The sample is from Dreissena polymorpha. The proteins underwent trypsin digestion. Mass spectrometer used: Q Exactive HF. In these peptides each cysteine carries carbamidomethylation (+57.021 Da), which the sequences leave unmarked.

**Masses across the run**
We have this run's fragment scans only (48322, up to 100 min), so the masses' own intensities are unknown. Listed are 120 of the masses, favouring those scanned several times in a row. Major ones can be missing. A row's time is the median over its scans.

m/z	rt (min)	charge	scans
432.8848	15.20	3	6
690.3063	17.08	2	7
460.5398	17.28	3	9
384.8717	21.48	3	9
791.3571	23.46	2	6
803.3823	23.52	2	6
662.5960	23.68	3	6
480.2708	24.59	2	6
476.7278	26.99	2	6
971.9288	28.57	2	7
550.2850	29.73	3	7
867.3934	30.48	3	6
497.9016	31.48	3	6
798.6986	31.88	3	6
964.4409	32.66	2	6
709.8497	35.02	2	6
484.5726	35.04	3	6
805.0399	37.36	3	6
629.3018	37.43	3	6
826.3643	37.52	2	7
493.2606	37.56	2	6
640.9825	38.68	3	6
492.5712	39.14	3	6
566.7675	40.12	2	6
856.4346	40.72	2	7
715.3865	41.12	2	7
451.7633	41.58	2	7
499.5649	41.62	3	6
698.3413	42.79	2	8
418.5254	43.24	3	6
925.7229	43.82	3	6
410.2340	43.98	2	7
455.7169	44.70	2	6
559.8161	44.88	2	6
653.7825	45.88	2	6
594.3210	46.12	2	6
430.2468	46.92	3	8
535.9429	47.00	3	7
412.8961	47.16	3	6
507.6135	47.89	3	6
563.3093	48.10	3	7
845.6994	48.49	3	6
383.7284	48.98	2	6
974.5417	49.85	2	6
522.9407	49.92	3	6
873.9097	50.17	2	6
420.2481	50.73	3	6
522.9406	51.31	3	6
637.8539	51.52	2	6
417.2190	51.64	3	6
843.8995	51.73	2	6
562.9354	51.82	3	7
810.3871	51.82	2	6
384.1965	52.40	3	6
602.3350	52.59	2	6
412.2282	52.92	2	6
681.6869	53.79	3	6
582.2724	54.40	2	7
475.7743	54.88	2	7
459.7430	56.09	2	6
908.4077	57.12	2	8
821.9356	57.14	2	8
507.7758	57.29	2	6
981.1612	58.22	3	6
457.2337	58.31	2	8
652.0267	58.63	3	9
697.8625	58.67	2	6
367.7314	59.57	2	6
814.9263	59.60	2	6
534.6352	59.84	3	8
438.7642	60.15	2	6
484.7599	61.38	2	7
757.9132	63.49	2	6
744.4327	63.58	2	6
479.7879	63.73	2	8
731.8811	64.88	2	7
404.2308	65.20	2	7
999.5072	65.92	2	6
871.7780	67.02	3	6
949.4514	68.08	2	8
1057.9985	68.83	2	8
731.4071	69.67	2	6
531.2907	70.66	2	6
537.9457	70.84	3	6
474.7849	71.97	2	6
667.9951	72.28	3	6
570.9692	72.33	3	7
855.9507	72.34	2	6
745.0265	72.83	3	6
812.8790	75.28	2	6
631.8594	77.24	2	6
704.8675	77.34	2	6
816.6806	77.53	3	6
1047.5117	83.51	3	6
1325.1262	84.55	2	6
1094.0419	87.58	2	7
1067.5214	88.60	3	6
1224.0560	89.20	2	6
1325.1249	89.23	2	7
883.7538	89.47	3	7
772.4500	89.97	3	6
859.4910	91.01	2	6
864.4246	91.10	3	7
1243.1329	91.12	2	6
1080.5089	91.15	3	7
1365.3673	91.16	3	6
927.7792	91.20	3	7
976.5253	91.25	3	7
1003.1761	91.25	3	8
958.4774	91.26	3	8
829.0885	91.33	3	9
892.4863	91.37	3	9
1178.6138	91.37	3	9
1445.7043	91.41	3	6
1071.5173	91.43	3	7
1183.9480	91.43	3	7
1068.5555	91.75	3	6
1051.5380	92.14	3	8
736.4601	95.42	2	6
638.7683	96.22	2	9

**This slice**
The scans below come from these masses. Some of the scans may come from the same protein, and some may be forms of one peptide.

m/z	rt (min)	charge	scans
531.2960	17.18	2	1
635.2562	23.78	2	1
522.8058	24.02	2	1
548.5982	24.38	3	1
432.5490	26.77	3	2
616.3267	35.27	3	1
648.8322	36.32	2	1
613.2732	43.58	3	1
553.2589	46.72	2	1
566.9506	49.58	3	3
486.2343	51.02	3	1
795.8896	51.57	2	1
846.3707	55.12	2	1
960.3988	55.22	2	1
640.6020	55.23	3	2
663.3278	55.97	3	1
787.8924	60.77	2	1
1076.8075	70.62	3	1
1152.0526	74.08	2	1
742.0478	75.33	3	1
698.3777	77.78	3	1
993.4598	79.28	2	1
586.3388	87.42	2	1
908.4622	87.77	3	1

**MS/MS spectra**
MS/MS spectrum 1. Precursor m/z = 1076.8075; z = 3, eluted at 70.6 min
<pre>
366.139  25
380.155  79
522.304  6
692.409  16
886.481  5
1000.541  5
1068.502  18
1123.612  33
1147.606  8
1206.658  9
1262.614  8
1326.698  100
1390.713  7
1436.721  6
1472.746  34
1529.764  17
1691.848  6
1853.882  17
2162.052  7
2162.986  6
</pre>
Peak assignments: -
Possible identities: no confident match

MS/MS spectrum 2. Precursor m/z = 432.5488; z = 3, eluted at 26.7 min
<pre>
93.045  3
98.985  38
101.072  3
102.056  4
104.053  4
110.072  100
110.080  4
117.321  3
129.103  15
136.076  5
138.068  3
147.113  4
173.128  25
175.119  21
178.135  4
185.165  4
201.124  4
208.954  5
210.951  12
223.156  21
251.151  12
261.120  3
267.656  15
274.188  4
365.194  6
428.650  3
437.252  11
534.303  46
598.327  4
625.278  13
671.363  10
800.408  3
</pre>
Peak assignments:
102.056,immonium E
104.053,immonium M
110.072,immonium H
136.076,immonium Y
175.119,y1
223.156,a2
251.151,b2
267.656,y4++
274.188,y2
365.194,b3
437.252,y3
534.303,y4
625.278,b5
671.363,y5
800.408,y6
Possible identities:
#1 HINMEHPYVR: firm

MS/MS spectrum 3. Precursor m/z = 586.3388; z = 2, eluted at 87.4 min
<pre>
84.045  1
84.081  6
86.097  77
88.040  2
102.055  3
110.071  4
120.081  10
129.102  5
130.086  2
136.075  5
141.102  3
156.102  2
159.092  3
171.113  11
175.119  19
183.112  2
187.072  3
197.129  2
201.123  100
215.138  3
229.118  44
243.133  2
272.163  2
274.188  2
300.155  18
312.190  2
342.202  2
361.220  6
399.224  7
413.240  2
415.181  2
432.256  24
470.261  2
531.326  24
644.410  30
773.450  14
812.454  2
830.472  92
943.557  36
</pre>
Peak assignments:
84.045,immonium E-H2O
86.097,immonium L/I
88.040,a1
102.055,immonium E
171.113,int(IG)
175.119,y1
187.072,int(GE)
201.123,a2
215.138,int(EL-CO)
229.118,b2
243.133,int(EL)
274.188,y2
300.155,int(IGE)
342.202,b3
361.220,y3
399.224,b4
413.240,int(IIGE)
432.256,y4
531.326,y5
644.410,y6
773.450,y7
830.472,y8
943.557,y9
Possible identities:
#1 DIIGELVASVR: firm

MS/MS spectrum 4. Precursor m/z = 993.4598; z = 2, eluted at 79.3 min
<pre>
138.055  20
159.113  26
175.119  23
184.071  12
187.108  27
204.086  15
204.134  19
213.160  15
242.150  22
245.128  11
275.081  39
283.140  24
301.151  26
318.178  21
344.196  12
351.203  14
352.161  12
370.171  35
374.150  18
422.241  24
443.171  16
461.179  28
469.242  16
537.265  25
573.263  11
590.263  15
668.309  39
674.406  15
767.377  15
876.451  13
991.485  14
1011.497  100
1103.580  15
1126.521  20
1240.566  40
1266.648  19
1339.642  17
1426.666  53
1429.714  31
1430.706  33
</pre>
Peak assignments:
159.113,a2
187.108,b2
204.134,y2
245.128,int(PF)
275.081,int(NC)
283.140,b3-H2O
301.151,b3
344.196,int(PFV)
351.203,y3
374.150,int(VNC)
422.241,y4
443.171,b4-H2O
461.179,b4
537.265,y5
590.263,int(PFVMD)
668.309,y6
767.377,y7
1011.497,y9
1126.521,y10
1240.566,y11
1339.642,y12
1426.666,y13
Possible identities:
#1 SVNCVSVNDPFVMDAFGK: firm

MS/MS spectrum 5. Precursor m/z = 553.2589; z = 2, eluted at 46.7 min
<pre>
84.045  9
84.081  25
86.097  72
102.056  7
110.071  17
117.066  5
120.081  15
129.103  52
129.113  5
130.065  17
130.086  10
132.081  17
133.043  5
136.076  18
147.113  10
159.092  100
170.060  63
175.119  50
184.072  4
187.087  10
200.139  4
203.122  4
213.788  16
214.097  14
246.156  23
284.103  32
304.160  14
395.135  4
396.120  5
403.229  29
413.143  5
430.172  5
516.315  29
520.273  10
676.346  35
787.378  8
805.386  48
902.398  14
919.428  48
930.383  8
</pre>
Peak assignments:
84.045,immonium E-H2O
86.097,immonium L/I
102.056,immonium E
129.113,immonium R
133.043,immonium C(cam)
159.092,immonium W
175.119,y1
284.103,b2-NH3
304.160,y2
403.229,y3
413.143,b3-NH3
430.172,b3
516.315,y4
676.346,y5
787.378,y6-H2O
805.386,y6
902.398,y7-NH3
919.428,y7
Possible identities:
#1 WNECLVER: firm

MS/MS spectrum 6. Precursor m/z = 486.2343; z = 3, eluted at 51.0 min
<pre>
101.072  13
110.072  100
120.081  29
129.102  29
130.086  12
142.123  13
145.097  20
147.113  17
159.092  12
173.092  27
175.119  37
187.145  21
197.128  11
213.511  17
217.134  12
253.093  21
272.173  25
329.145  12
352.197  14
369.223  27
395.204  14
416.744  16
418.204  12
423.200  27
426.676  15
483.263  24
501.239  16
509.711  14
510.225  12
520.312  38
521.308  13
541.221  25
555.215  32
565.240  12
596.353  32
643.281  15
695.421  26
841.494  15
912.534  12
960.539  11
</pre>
Peak assignments:
101.072,immonium Q
110.072,immonium H
175.119,y1
253.093,b2
395.204,a4
418.204,y3
423.200,b4
501.239,y4-CH4SO
565.240,y4
Possible identities:
#1 HDGIIDQLM(ox)QDR: good

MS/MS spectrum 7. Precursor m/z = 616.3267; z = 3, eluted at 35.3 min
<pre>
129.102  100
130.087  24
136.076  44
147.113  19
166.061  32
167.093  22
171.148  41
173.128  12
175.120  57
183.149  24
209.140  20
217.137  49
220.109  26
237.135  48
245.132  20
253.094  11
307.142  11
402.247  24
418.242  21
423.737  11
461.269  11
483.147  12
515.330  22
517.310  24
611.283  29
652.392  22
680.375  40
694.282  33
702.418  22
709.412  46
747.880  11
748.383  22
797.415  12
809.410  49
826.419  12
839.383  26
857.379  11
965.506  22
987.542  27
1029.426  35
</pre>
Peak assignments:
136.076,immonium Y
175.120,y1
418.242,y3
517.310,y4
680.375,y5
747.880,y14++
809.410,y6
965.506,y8
Possible identities:
#1 AAPLKAN(deam)GSAGVEYVKDR: good

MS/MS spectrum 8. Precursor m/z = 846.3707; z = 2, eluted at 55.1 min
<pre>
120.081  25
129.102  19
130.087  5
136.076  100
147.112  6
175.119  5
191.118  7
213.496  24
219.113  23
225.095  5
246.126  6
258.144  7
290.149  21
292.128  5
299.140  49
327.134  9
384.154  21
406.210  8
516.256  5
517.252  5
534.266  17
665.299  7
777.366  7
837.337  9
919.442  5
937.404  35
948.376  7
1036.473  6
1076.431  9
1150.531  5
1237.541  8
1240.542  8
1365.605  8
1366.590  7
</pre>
Peak assignments:
129.102,y1-H2O
130.087,y1-NH3
136.076,immonium Y
147.112,y1
258.144,y2-NH3
292.128,int(YGA)
299.140,a2
327.134,b2
384.154,b3
406.210,y3
516.256,y4-H2O
517.252,y4-NH3
534.266,y4
777.366,y6
937.404,y7
1036.473,y8
1150.531,y9
1237.541,y10
1365.605,y12
Possible identities:
#1 YYGASNVCGWQMQK: firm

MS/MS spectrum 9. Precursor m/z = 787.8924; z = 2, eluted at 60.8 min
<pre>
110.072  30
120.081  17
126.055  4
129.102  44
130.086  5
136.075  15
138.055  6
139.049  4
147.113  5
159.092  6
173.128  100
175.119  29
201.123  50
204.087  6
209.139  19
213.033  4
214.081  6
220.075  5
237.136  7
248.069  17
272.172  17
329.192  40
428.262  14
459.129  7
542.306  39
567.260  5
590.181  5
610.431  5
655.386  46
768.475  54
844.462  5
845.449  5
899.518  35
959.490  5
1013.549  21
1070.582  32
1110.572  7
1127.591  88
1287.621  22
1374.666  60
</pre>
Peak assignments:
173.128,a2
175.119,y1
201.123,b2
220.075,int(SC-CO)
248.069,int(SC)
272.172,y2
329.192,y3
428.262,y4
542.306,y5
655.386,y6
768.475,y7
899.518,y8
1013.549,y9
1070.582,y10
1110.572,y11-NH3
1127.591,y11
1287.621,y12
1374.666,y13
Possible identities:
#1 TVSCGGNMLLNVGPR: firm

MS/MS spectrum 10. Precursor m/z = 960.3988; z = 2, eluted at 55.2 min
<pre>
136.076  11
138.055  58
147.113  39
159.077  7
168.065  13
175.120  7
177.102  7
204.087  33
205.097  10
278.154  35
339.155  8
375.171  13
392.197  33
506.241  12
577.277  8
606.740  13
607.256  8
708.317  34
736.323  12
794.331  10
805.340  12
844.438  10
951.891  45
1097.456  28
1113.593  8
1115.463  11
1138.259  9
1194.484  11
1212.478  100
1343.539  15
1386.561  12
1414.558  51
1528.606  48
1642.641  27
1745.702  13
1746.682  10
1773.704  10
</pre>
Peak assignments:
136.076,immonium Y
147.113,y1
177.102,a2
205.097,b2
278.154,y2
375.171,y3-NH3
392.197,y3
506.241,y4
577.277,y5
606.740,b10++
708.317,y6
736.323,y12++
805.340,b7
951.891,p-NH3++
1097.456,b9
1115.463,y9
1194.484,b10-H2O
1212.478,b10
1343.539,b11
1386.561,a12
1414.558,b12
1528.606,b13
1642.641,b14
1745.702,a15
1773.704,b15
Possible identities:
#1 FGEDAERYEDMANNMK: firm

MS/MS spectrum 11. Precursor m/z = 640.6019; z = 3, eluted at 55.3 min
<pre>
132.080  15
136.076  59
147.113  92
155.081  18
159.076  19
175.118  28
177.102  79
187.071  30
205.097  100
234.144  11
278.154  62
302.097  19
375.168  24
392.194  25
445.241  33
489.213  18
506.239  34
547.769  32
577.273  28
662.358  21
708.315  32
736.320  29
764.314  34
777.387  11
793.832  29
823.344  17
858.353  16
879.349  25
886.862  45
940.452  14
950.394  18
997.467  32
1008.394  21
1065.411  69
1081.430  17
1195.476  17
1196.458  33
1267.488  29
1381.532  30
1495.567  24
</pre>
The same neutral mass as scan 10, at another charge and at about the same time. Shared peaks include that scan's b2, y1, y2, y3, y4, y5, y6 and y12++.
Peak assignments:
136.076,immonium Y
147.113,y1
159.076,int(GE-CO)
177.102,a2
187.071,int(GE)
205.097,b2
278.154,y2
302.097,int(GED)
375.168,y3-NH3
392.194,y3
489.213,y4-NH3
506.239,y4
577.273,y5
708.315,y6
736.320,y12++
793.832,y13++
823.344,y7
858.353,y14++
886.862,y15++
950.394,b8-H2O
Possible identities:
#1 FGEDAERYEDMANNMK: firm

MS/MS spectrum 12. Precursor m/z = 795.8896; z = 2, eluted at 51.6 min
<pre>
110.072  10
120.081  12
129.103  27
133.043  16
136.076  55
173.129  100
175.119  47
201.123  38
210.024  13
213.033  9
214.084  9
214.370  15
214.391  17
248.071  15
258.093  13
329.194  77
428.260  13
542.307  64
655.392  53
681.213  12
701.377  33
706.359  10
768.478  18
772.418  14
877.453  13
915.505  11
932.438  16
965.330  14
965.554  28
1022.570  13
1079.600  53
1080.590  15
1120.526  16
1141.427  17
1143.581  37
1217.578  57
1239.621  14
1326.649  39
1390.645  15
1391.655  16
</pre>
Against scan 9, this peptide measures about 15.99 Da heavier. Recurring here: that scan's b2, y1, y3, y4, y5, y6 and y7. Moved by the same mass: scan 9's y8 to 915.505, y11 to 1143.581, y13 to 1390.645.
Peak assignments:
133.043,immonium C(cam)
173.129,a2
175.119,y1
201.123,b2
248.071,int(SC)
329.194,y3
428.260,y4
542.307,y5
655.392,y6
768.478,y7
915.505,y8
965.554,y9-CH4SO
1022.570,y10-CH4SO
1079.600,y11-CH4SO
1143.581,y11
1239.621,y12-CH4SO
1390.645,y13
1391.655,y13 M+1
Possible identities:
#1 TVSCGGNM(ox)LLNVGPR: firm

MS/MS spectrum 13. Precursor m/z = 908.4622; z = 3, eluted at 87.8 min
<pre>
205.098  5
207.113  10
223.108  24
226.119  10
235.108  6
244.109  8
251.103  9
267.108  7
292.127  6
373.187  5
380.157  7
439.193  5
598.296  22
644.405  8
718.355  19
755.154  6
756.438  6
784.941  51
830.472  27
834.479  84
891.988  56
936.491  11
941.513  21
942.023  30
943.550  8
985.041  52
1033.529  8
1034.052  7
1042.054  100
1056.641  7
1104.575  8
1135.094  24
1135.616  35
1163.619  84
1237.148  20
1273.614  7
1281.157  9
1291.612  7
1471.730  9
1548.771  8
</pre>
Relative to scan 3, this peptide measures about 1551.70 Da heavier. Shared peaks include that scan's y6, y8 and y9.
Peak assignments:
205.098,int(FG)
207.113,int(SF-CO)
223.108,a2
235.108,int(SF)
244.109,int(GW)
251.103,b2
292.127,int(SFG)
380.157,b3-H2O
644.405,y6
756.438,y14++
784.941,y15++
830.472,y8
834.479,y16++
891.988,y17++
941.513,y18++
942.023,y18++ M+1
943.550,y9
985.041,y19++
1033.529,y20-NH3++
1042.054,y20++
1056.641,y10
1135.094,y21++
1163.619,y22++
1237.148,y23++
Possible identities:
#1 YSFGWNSVDVGPSRDIIGELVASVR: firm

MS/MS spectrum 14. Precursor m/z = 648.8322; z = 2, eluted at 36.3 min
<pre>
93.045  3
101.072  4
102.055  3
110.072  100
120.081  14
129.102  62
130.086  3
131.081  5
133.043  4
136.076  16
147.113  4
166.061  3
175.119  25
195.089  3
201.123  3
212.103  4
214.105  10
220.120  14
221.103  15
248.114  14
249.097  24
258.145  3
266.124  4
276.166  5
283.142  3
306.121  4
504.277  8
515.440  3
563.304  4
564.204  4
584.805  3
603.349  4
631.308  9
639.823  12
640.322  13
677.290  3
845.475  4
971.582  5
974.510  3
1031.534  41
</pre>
Peak assignments:
101.072,a1
102.055,immonium E
110.072,immonium H
175.119,y1
195.089,int(HG)
201.123,int(SI)
248.114,b2-H2O
249.097,b2-NH3
266.124,b2
306.121,b3-NH3
504.277,y4
564.204,b5-NH3
584.805,y10++
603.349,y5
639.823,p-H2O++
640.322,p-NH3++
677.290,b6-NH3
845.475,y7
974.510,y8
1031.534,y9
Possible identities:
#1 QHGEELVSIER: firm

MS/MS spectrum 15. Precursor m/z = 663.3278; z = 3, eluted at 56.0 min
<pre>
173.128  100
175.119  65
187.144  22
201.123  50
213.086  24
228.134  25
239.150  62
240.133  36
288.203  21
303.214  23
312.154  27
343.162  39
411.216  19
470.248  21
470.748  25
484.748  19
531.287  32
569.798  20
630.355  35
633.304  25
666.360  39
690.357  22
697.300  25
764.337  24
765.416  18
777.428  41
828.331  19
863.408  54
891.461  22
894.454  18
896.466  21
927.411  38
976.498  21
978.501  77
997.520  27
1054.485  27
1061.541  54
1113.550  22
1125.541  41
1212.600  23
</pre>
Peak assignments:
175.119,y1
228.134,b2
303.214,y2
343.162,b3
666.360,y5
765.416,y6
896.466,y7
997.520,y8
1212.600,y10
Possible identities:
#1 LNDLASCSQTMVSFEKR with an M+2 precursor: good

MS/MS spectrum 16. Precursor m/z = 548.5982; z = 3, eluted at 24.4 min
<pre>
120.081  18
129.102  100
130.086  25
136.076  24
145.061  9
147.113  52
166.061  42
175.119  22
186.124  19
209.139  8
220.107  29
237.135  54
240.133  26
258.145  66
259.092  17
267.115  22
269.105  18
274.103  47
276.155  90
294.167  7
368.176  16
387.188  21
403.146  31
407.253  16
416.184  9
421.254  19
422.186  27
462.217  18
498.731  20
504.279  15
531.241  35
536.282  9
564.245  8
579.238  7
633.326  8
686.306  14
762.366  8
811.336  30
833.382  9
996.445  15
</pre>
Peak assignments:
175.119,y1
276.155,b2-H2O
294.167,b2
407.253,b3
504.279,y4
633.326,y5
762.366,y6
Possible identities:
#1 RHIVESCEESLER: firm

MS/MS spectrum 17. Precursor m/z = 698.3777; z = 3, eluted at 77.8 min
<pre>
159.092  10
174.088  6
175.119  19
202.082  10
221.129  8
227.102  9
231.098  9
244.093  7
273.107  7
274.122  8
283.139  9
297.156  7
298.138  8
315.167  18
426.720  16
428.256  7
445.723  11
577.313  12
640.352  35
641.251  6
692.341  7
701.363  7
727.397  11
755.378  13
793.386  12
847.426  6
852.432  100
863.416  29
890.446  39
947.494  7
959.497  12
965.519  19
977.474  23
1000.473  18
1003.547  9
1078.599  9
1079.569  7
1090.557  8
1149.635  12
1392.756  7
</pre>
Peak assignments:
174.088,a2
175.119,y1
202.082,b2
274.122,int(LC)
297.156,b3-H2O
298.138,b3-NH3
315.167,b3
426.720,y8++
640.352,y6
701.363,b6
755.378,y7
852.432,y8
965.519,y9
1078.599,y10
1149.635,y11
1392.756,y14
Possible identities:
#1 NSLCLISGVALLPDGGTIHR: firm

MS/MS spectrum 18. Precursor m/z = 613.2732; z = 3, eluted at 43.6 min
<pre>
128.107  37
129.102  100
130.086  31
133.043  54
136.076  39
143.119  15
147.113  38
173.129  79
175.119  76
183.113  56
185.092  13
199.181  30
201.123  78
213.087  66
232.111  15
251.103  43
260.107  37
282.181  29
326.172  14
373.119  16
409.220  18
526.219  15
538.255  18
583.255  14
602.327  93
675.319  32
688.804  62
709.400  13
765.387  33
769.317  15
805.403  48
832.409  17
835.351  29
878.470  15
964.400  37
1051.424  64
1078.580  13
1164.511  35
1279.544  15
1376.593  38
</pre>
Peak assignments:
133.043,immonium C(cam)
136.076,immonium Y
173.129,a2
175.119,y1
183.113,b2-H2O
185.092,int(PD-CO)
201.123,b2
213.087,int(PD)
232.111,int(VC-CO)
260.107,int(VC)
282.181,b3-H2O
326.172,int(PDL)
373.119,int(CPD)
409.220,y3
526.219,y8++
538.255,y4
675.319,y5
688.804,y11++
835.351,y6
964.400,y7
1051.424,y8
1164.511,y9
1279.544,y10
1376.593,y11
Possible identities:
#1 VTVCPDLSECHEYAR with an M+2 precursor: firm

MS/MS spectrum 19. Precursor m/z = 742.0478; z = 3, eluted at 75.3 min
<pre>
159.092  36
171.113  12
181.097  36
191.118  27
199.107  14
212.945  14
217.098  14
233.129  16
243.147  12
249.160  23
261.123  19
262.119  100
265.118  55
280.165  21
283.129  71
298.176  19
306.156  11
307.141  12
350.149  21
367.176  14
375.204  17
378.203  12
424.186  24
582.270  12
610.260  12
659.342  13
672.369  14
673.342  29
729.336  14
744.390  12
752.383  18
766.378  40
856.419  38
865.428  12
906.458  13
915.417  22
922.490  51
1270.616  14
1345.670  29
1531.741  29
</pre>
Peak assignments:
159.092,immonium W
171.113,int(PT-CO)
181.097,int(PT-H2O)
199.107,int(PT)
233.129,int(PY-CO)
243.147,int(NK)
261.123,int(PY)
262.119,b2
265.118,y2-H2O
280.165,int(PTV-H2O)
283.129,y2
298.176,int(PTV)
306.156,int(PAH)
350.149,int(YW)
375.204,b3
378.203,y3-H2O
424.186,int(PYY)
673.342,b11++
729.336,int(PAHPYY)
766.378,b12++
856.419,b14-H2O++
865.428,b14++
906.458,b15-NH3++
922.490,b8
1345.670,b11
1531.741,b12
Possible identities:
#1 FNINKPAHPYYWPTVIYT: good

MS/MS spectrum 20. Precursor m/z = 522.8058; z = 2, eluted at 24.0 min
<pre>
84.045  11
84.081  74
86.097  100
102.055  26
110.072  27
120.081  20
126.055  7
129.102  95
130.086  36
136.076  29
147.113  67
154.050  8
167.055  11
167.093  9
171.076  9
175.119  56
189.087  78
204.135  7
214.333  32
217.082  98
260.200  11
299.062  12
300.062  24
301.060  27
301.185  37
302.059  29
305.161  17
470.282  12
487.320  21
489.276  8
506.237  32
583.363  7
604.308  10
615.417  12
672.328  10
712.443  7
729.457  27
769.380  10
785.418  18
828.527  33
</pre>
Peak assignments:
84.045,immonium E-H2O
84.081,immonium K-NH3
86.097,immonium L/I
102.055,immonium E
129.102,y1-H2O
130.086,y1-NH3
147.113,y1
189.087,a2
217.082,b2
260.200,y2
470.282,y8-H2O++
487.320,y4
615.417,y5
672.328,b6
712.443,y6-NH3
729.457,y6
785.418,b7
828.527,y7
Possible identities:
#1 SEVNKNLLK: firm

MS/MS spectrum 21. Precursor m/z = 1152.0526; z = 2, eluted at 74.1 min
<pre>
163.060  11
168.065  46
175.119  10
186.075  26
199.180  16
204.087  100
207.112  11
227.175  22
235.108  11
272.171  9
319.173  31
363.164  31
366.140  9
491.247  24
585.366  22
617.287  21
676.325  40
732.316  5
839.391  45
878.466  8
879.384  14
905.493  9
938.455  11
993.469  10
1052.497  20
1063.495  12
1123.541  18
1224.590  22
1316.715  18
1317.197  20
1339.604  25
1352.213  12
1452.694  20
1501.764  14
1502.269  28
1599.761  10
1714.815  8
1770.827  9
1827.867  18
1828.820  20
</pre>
Peak assignments:
207.112,a2
235.108,b2
363.164,b3
491.247,y5
676.325,y7
839.391,y8
938.455,y9
1052.497,y10
1123.541,y11
1224.590,y12
1339.604,y13
1452.694,y14
1599.761,y15
1770.827,y17
1827.867,y18
Possible identities:
#1 YAQLGGNFLDTANVYGQGASEK: firm

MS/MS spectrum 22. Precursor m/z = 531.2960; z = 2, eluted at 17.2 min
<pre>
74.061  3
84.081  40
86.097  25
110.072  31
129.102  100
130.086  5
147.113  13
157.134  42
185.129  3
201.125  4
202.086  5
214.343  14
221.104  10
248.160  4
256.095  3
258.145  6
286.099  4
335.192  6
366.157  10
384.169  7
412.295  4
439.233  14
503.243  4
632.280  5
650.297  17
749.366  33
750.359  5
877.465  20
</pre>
Peak assignments:
74.061,immonium T
84.081,immonium K-NH3
86.097,immonium L/I
129.102,y1-H2O
130.086,y1-NH3
147.113,y1
157.134,a2
185.129,b2
248.160,y2
335.192,y3
412.295,b4
439.233,y8++
503.243,y5-H2O
632.280,y6-H2O
650.297,y6
749.366,y7
877.465,y8
Possible identities:
#1 AIKVEADSTK: firm

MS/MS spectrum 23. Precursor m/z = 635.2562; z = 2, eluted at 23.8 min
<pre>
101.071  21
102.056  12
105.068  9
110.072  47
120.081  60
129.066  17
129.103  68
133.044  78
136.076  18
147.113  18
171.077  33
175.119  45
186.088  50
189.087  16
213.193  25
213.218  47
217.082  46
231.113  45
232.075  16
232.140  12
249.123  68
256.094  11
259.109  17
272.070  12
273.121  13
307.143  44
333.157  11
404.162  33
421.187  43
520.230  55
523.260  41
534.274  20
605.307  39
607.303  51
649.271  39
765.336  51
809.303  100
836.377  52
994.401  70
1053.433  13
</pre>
Peak assignments:
129.103,y1-H2O
133.044,immonium C(cam)
147.113,y1
189.087,a2
217.082,b2
256.094,b3-H2O
307.143,y2
404.162,y3-NH3
421.187,y3
534.274,y4
605.307,y5
765.336,y6
836.377,y7
1053.433,y9
Possible identities:
#1 TDGCACALNCK: firm

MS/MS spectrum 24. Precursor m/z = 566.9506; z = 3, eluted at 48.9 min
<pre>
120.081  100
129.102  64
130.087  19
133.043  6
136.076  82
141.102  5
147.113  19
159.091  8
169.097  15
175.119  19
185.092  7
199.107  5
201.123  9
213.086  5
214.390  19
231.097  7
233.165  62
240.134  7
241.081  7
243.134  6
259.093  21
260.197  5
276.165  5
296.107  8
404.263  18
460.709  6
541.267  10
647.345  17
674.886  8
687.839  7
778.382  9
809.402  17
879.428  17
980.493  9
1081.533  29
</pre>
Peak assignments:
120.081,immonium F
129.102,y1-H2O
130.087,y1-NH3
147.113,y1
201.123,int(VT)
231.097,int(EE-CO)
233.165,a2
241.081,int(EE-H2O)
243.134,int(IE)
259.093,int(EE)
404.263,y3
541.267,y9++
647.345,y5
778.382,y6
879.428,y7
980.493,y8
1081.533,y9
Possible identities:
#1 FIEEVTTTMQDTRK: firm

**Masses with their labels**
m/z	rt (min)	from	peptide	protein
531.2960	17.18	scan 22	AIKVEADSTK	Peroxiredoxin-5 (A0A9D4KR41)
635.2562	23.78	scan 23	TDGCACALNCK	Uncharacterized protein (A0A9D4GJC3)
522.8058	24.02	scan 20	SEVNKNLLK	Caspase-8 (A0A9D4DGD4)
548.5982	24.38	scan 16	RHIVESCEESLER	NADP-dependent oxidoreductase domain-containing protein (A0A9D4MZU3)
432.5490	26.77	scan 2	HINMEHPYVR	Caspase-8 (A0A9D4DGD4)
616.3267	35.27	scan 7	AAPLKAN(deam)GSAGVEYVKDR	Caspase-8 (A0A9D4DGD4)
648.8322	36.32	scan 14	QHGEELVSIER	C1q domain-containing protein (A0A9D4IUK5)
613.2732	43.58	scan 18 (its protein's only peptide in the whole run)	VTVCPDLSECHEYAR with an M+2 precursor	Thrombospondin (A0A9D4QLI8) (rests on one peptide)
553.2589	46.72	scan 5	WNECLVER	Uncharacterized protein (A0A9D4GJC3)
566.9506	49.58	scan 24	FIEEVTTTMQDTRK	C1q domain-containing protein (A0A9D4IUK5)
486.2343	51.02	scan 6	HDGIIDQLM(ox)QDR	alpha-L-fucosidase (A0A9D4GP93)
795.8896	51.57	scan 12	TVSCGGNM(ox)LLNVGPR	alpha-L-fucosidase (A0A9D4GP93)
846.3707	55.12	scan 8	YYGASNVCGWQMQK	NADP-dependent oxidoreductase domain-containing protein (A0A9D4MZU3)
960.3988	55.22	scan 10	FGEDAERYEDMANNMK	14-3-3 domain-containing protein (A0A9D3YH81)
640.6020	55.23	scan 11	FGEDAERYEDMANNMK	14-3-3 domain-containing protein (A0A9D3YH81)
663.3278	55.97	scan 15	LNDLASCSQTMVSFEKR with an M+2 precursor	C1q domain-containing protein (A0A9D4IUK5)
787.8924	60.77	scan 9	TVSCGGNMLLNVGPR	alpha-L-fucosidase (A0A9D4GP93)
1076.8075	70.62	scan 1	unknown	-
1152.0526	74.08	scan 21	YAQLGGNFLDTANVYGQGASEK	NADP-dependent oxidoreductase domain-containing protein (A0A9D4MZU3)
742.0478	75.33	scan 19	FNINKPAHPYYWPTVIYT	alpha-L-fucosidase (A0A9D4GP93)
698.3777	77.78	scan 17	NSLCLISGVALLPDGGTIHR	Caspase-8 (A0A9D4DGD4)
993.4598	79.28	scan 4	SVNCVSVNDPFVMDAFGK	Peroxiredoxin-5 (A0A9D4KR41)
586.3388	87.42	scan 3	DIIGELVASVR	alpha-L-fucosidase (A0A9D4GP93)
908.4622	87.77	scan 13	YSFGWNSVDVGPSRDIIGELVASVR	alpha-L-fucosidase (A0A9D4GP93)

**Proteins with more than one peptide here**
- Scans 2, 7, 17 and 20: 4 peptides of Caspase-8 (DPMN_182807, A0A9D4DGD4). These scans cover residues 460-469, 477-496, 508-525 and 605-613 of its 780 residues.
- Scans 3, 6, 9, 12, 13 and 19: 5 peptides of alpha-L-fucosidase (DPMN_120771, A0A9D4GP93). These scans cover residues 139-163, 319-345 and 475-492 of its 492 residues.
- Scans 4 and 22: 2 peptides of Peroxiredoxin-5 (DPMN_086553, A0A9D4KR41). These scans cover residues 100-117 and 168-177 of its 190 residues.
- Scans 5 and 23: 2 peptides of Uncharacterized protein (DPMN_119458, A0A9D4GJC3). These scans cover residues 27-45 of its 65 residues.
- Scans 8, 16 and 21: 3 peptides of NADP-dependent oxidoreductase domain-containing protein (DPMN_009317, A0A9D4MZU3). These scans cover residues 47-68, 105-117 and 155-168 of its 362 residues.
- Scans 14, 15 and 24: 3 peptides of C1q domain-containing protein (DPMN_162616, A0A9D4IUK5). These scans cover residues 89-99, 101-117 and 280-293 of its 473 residues.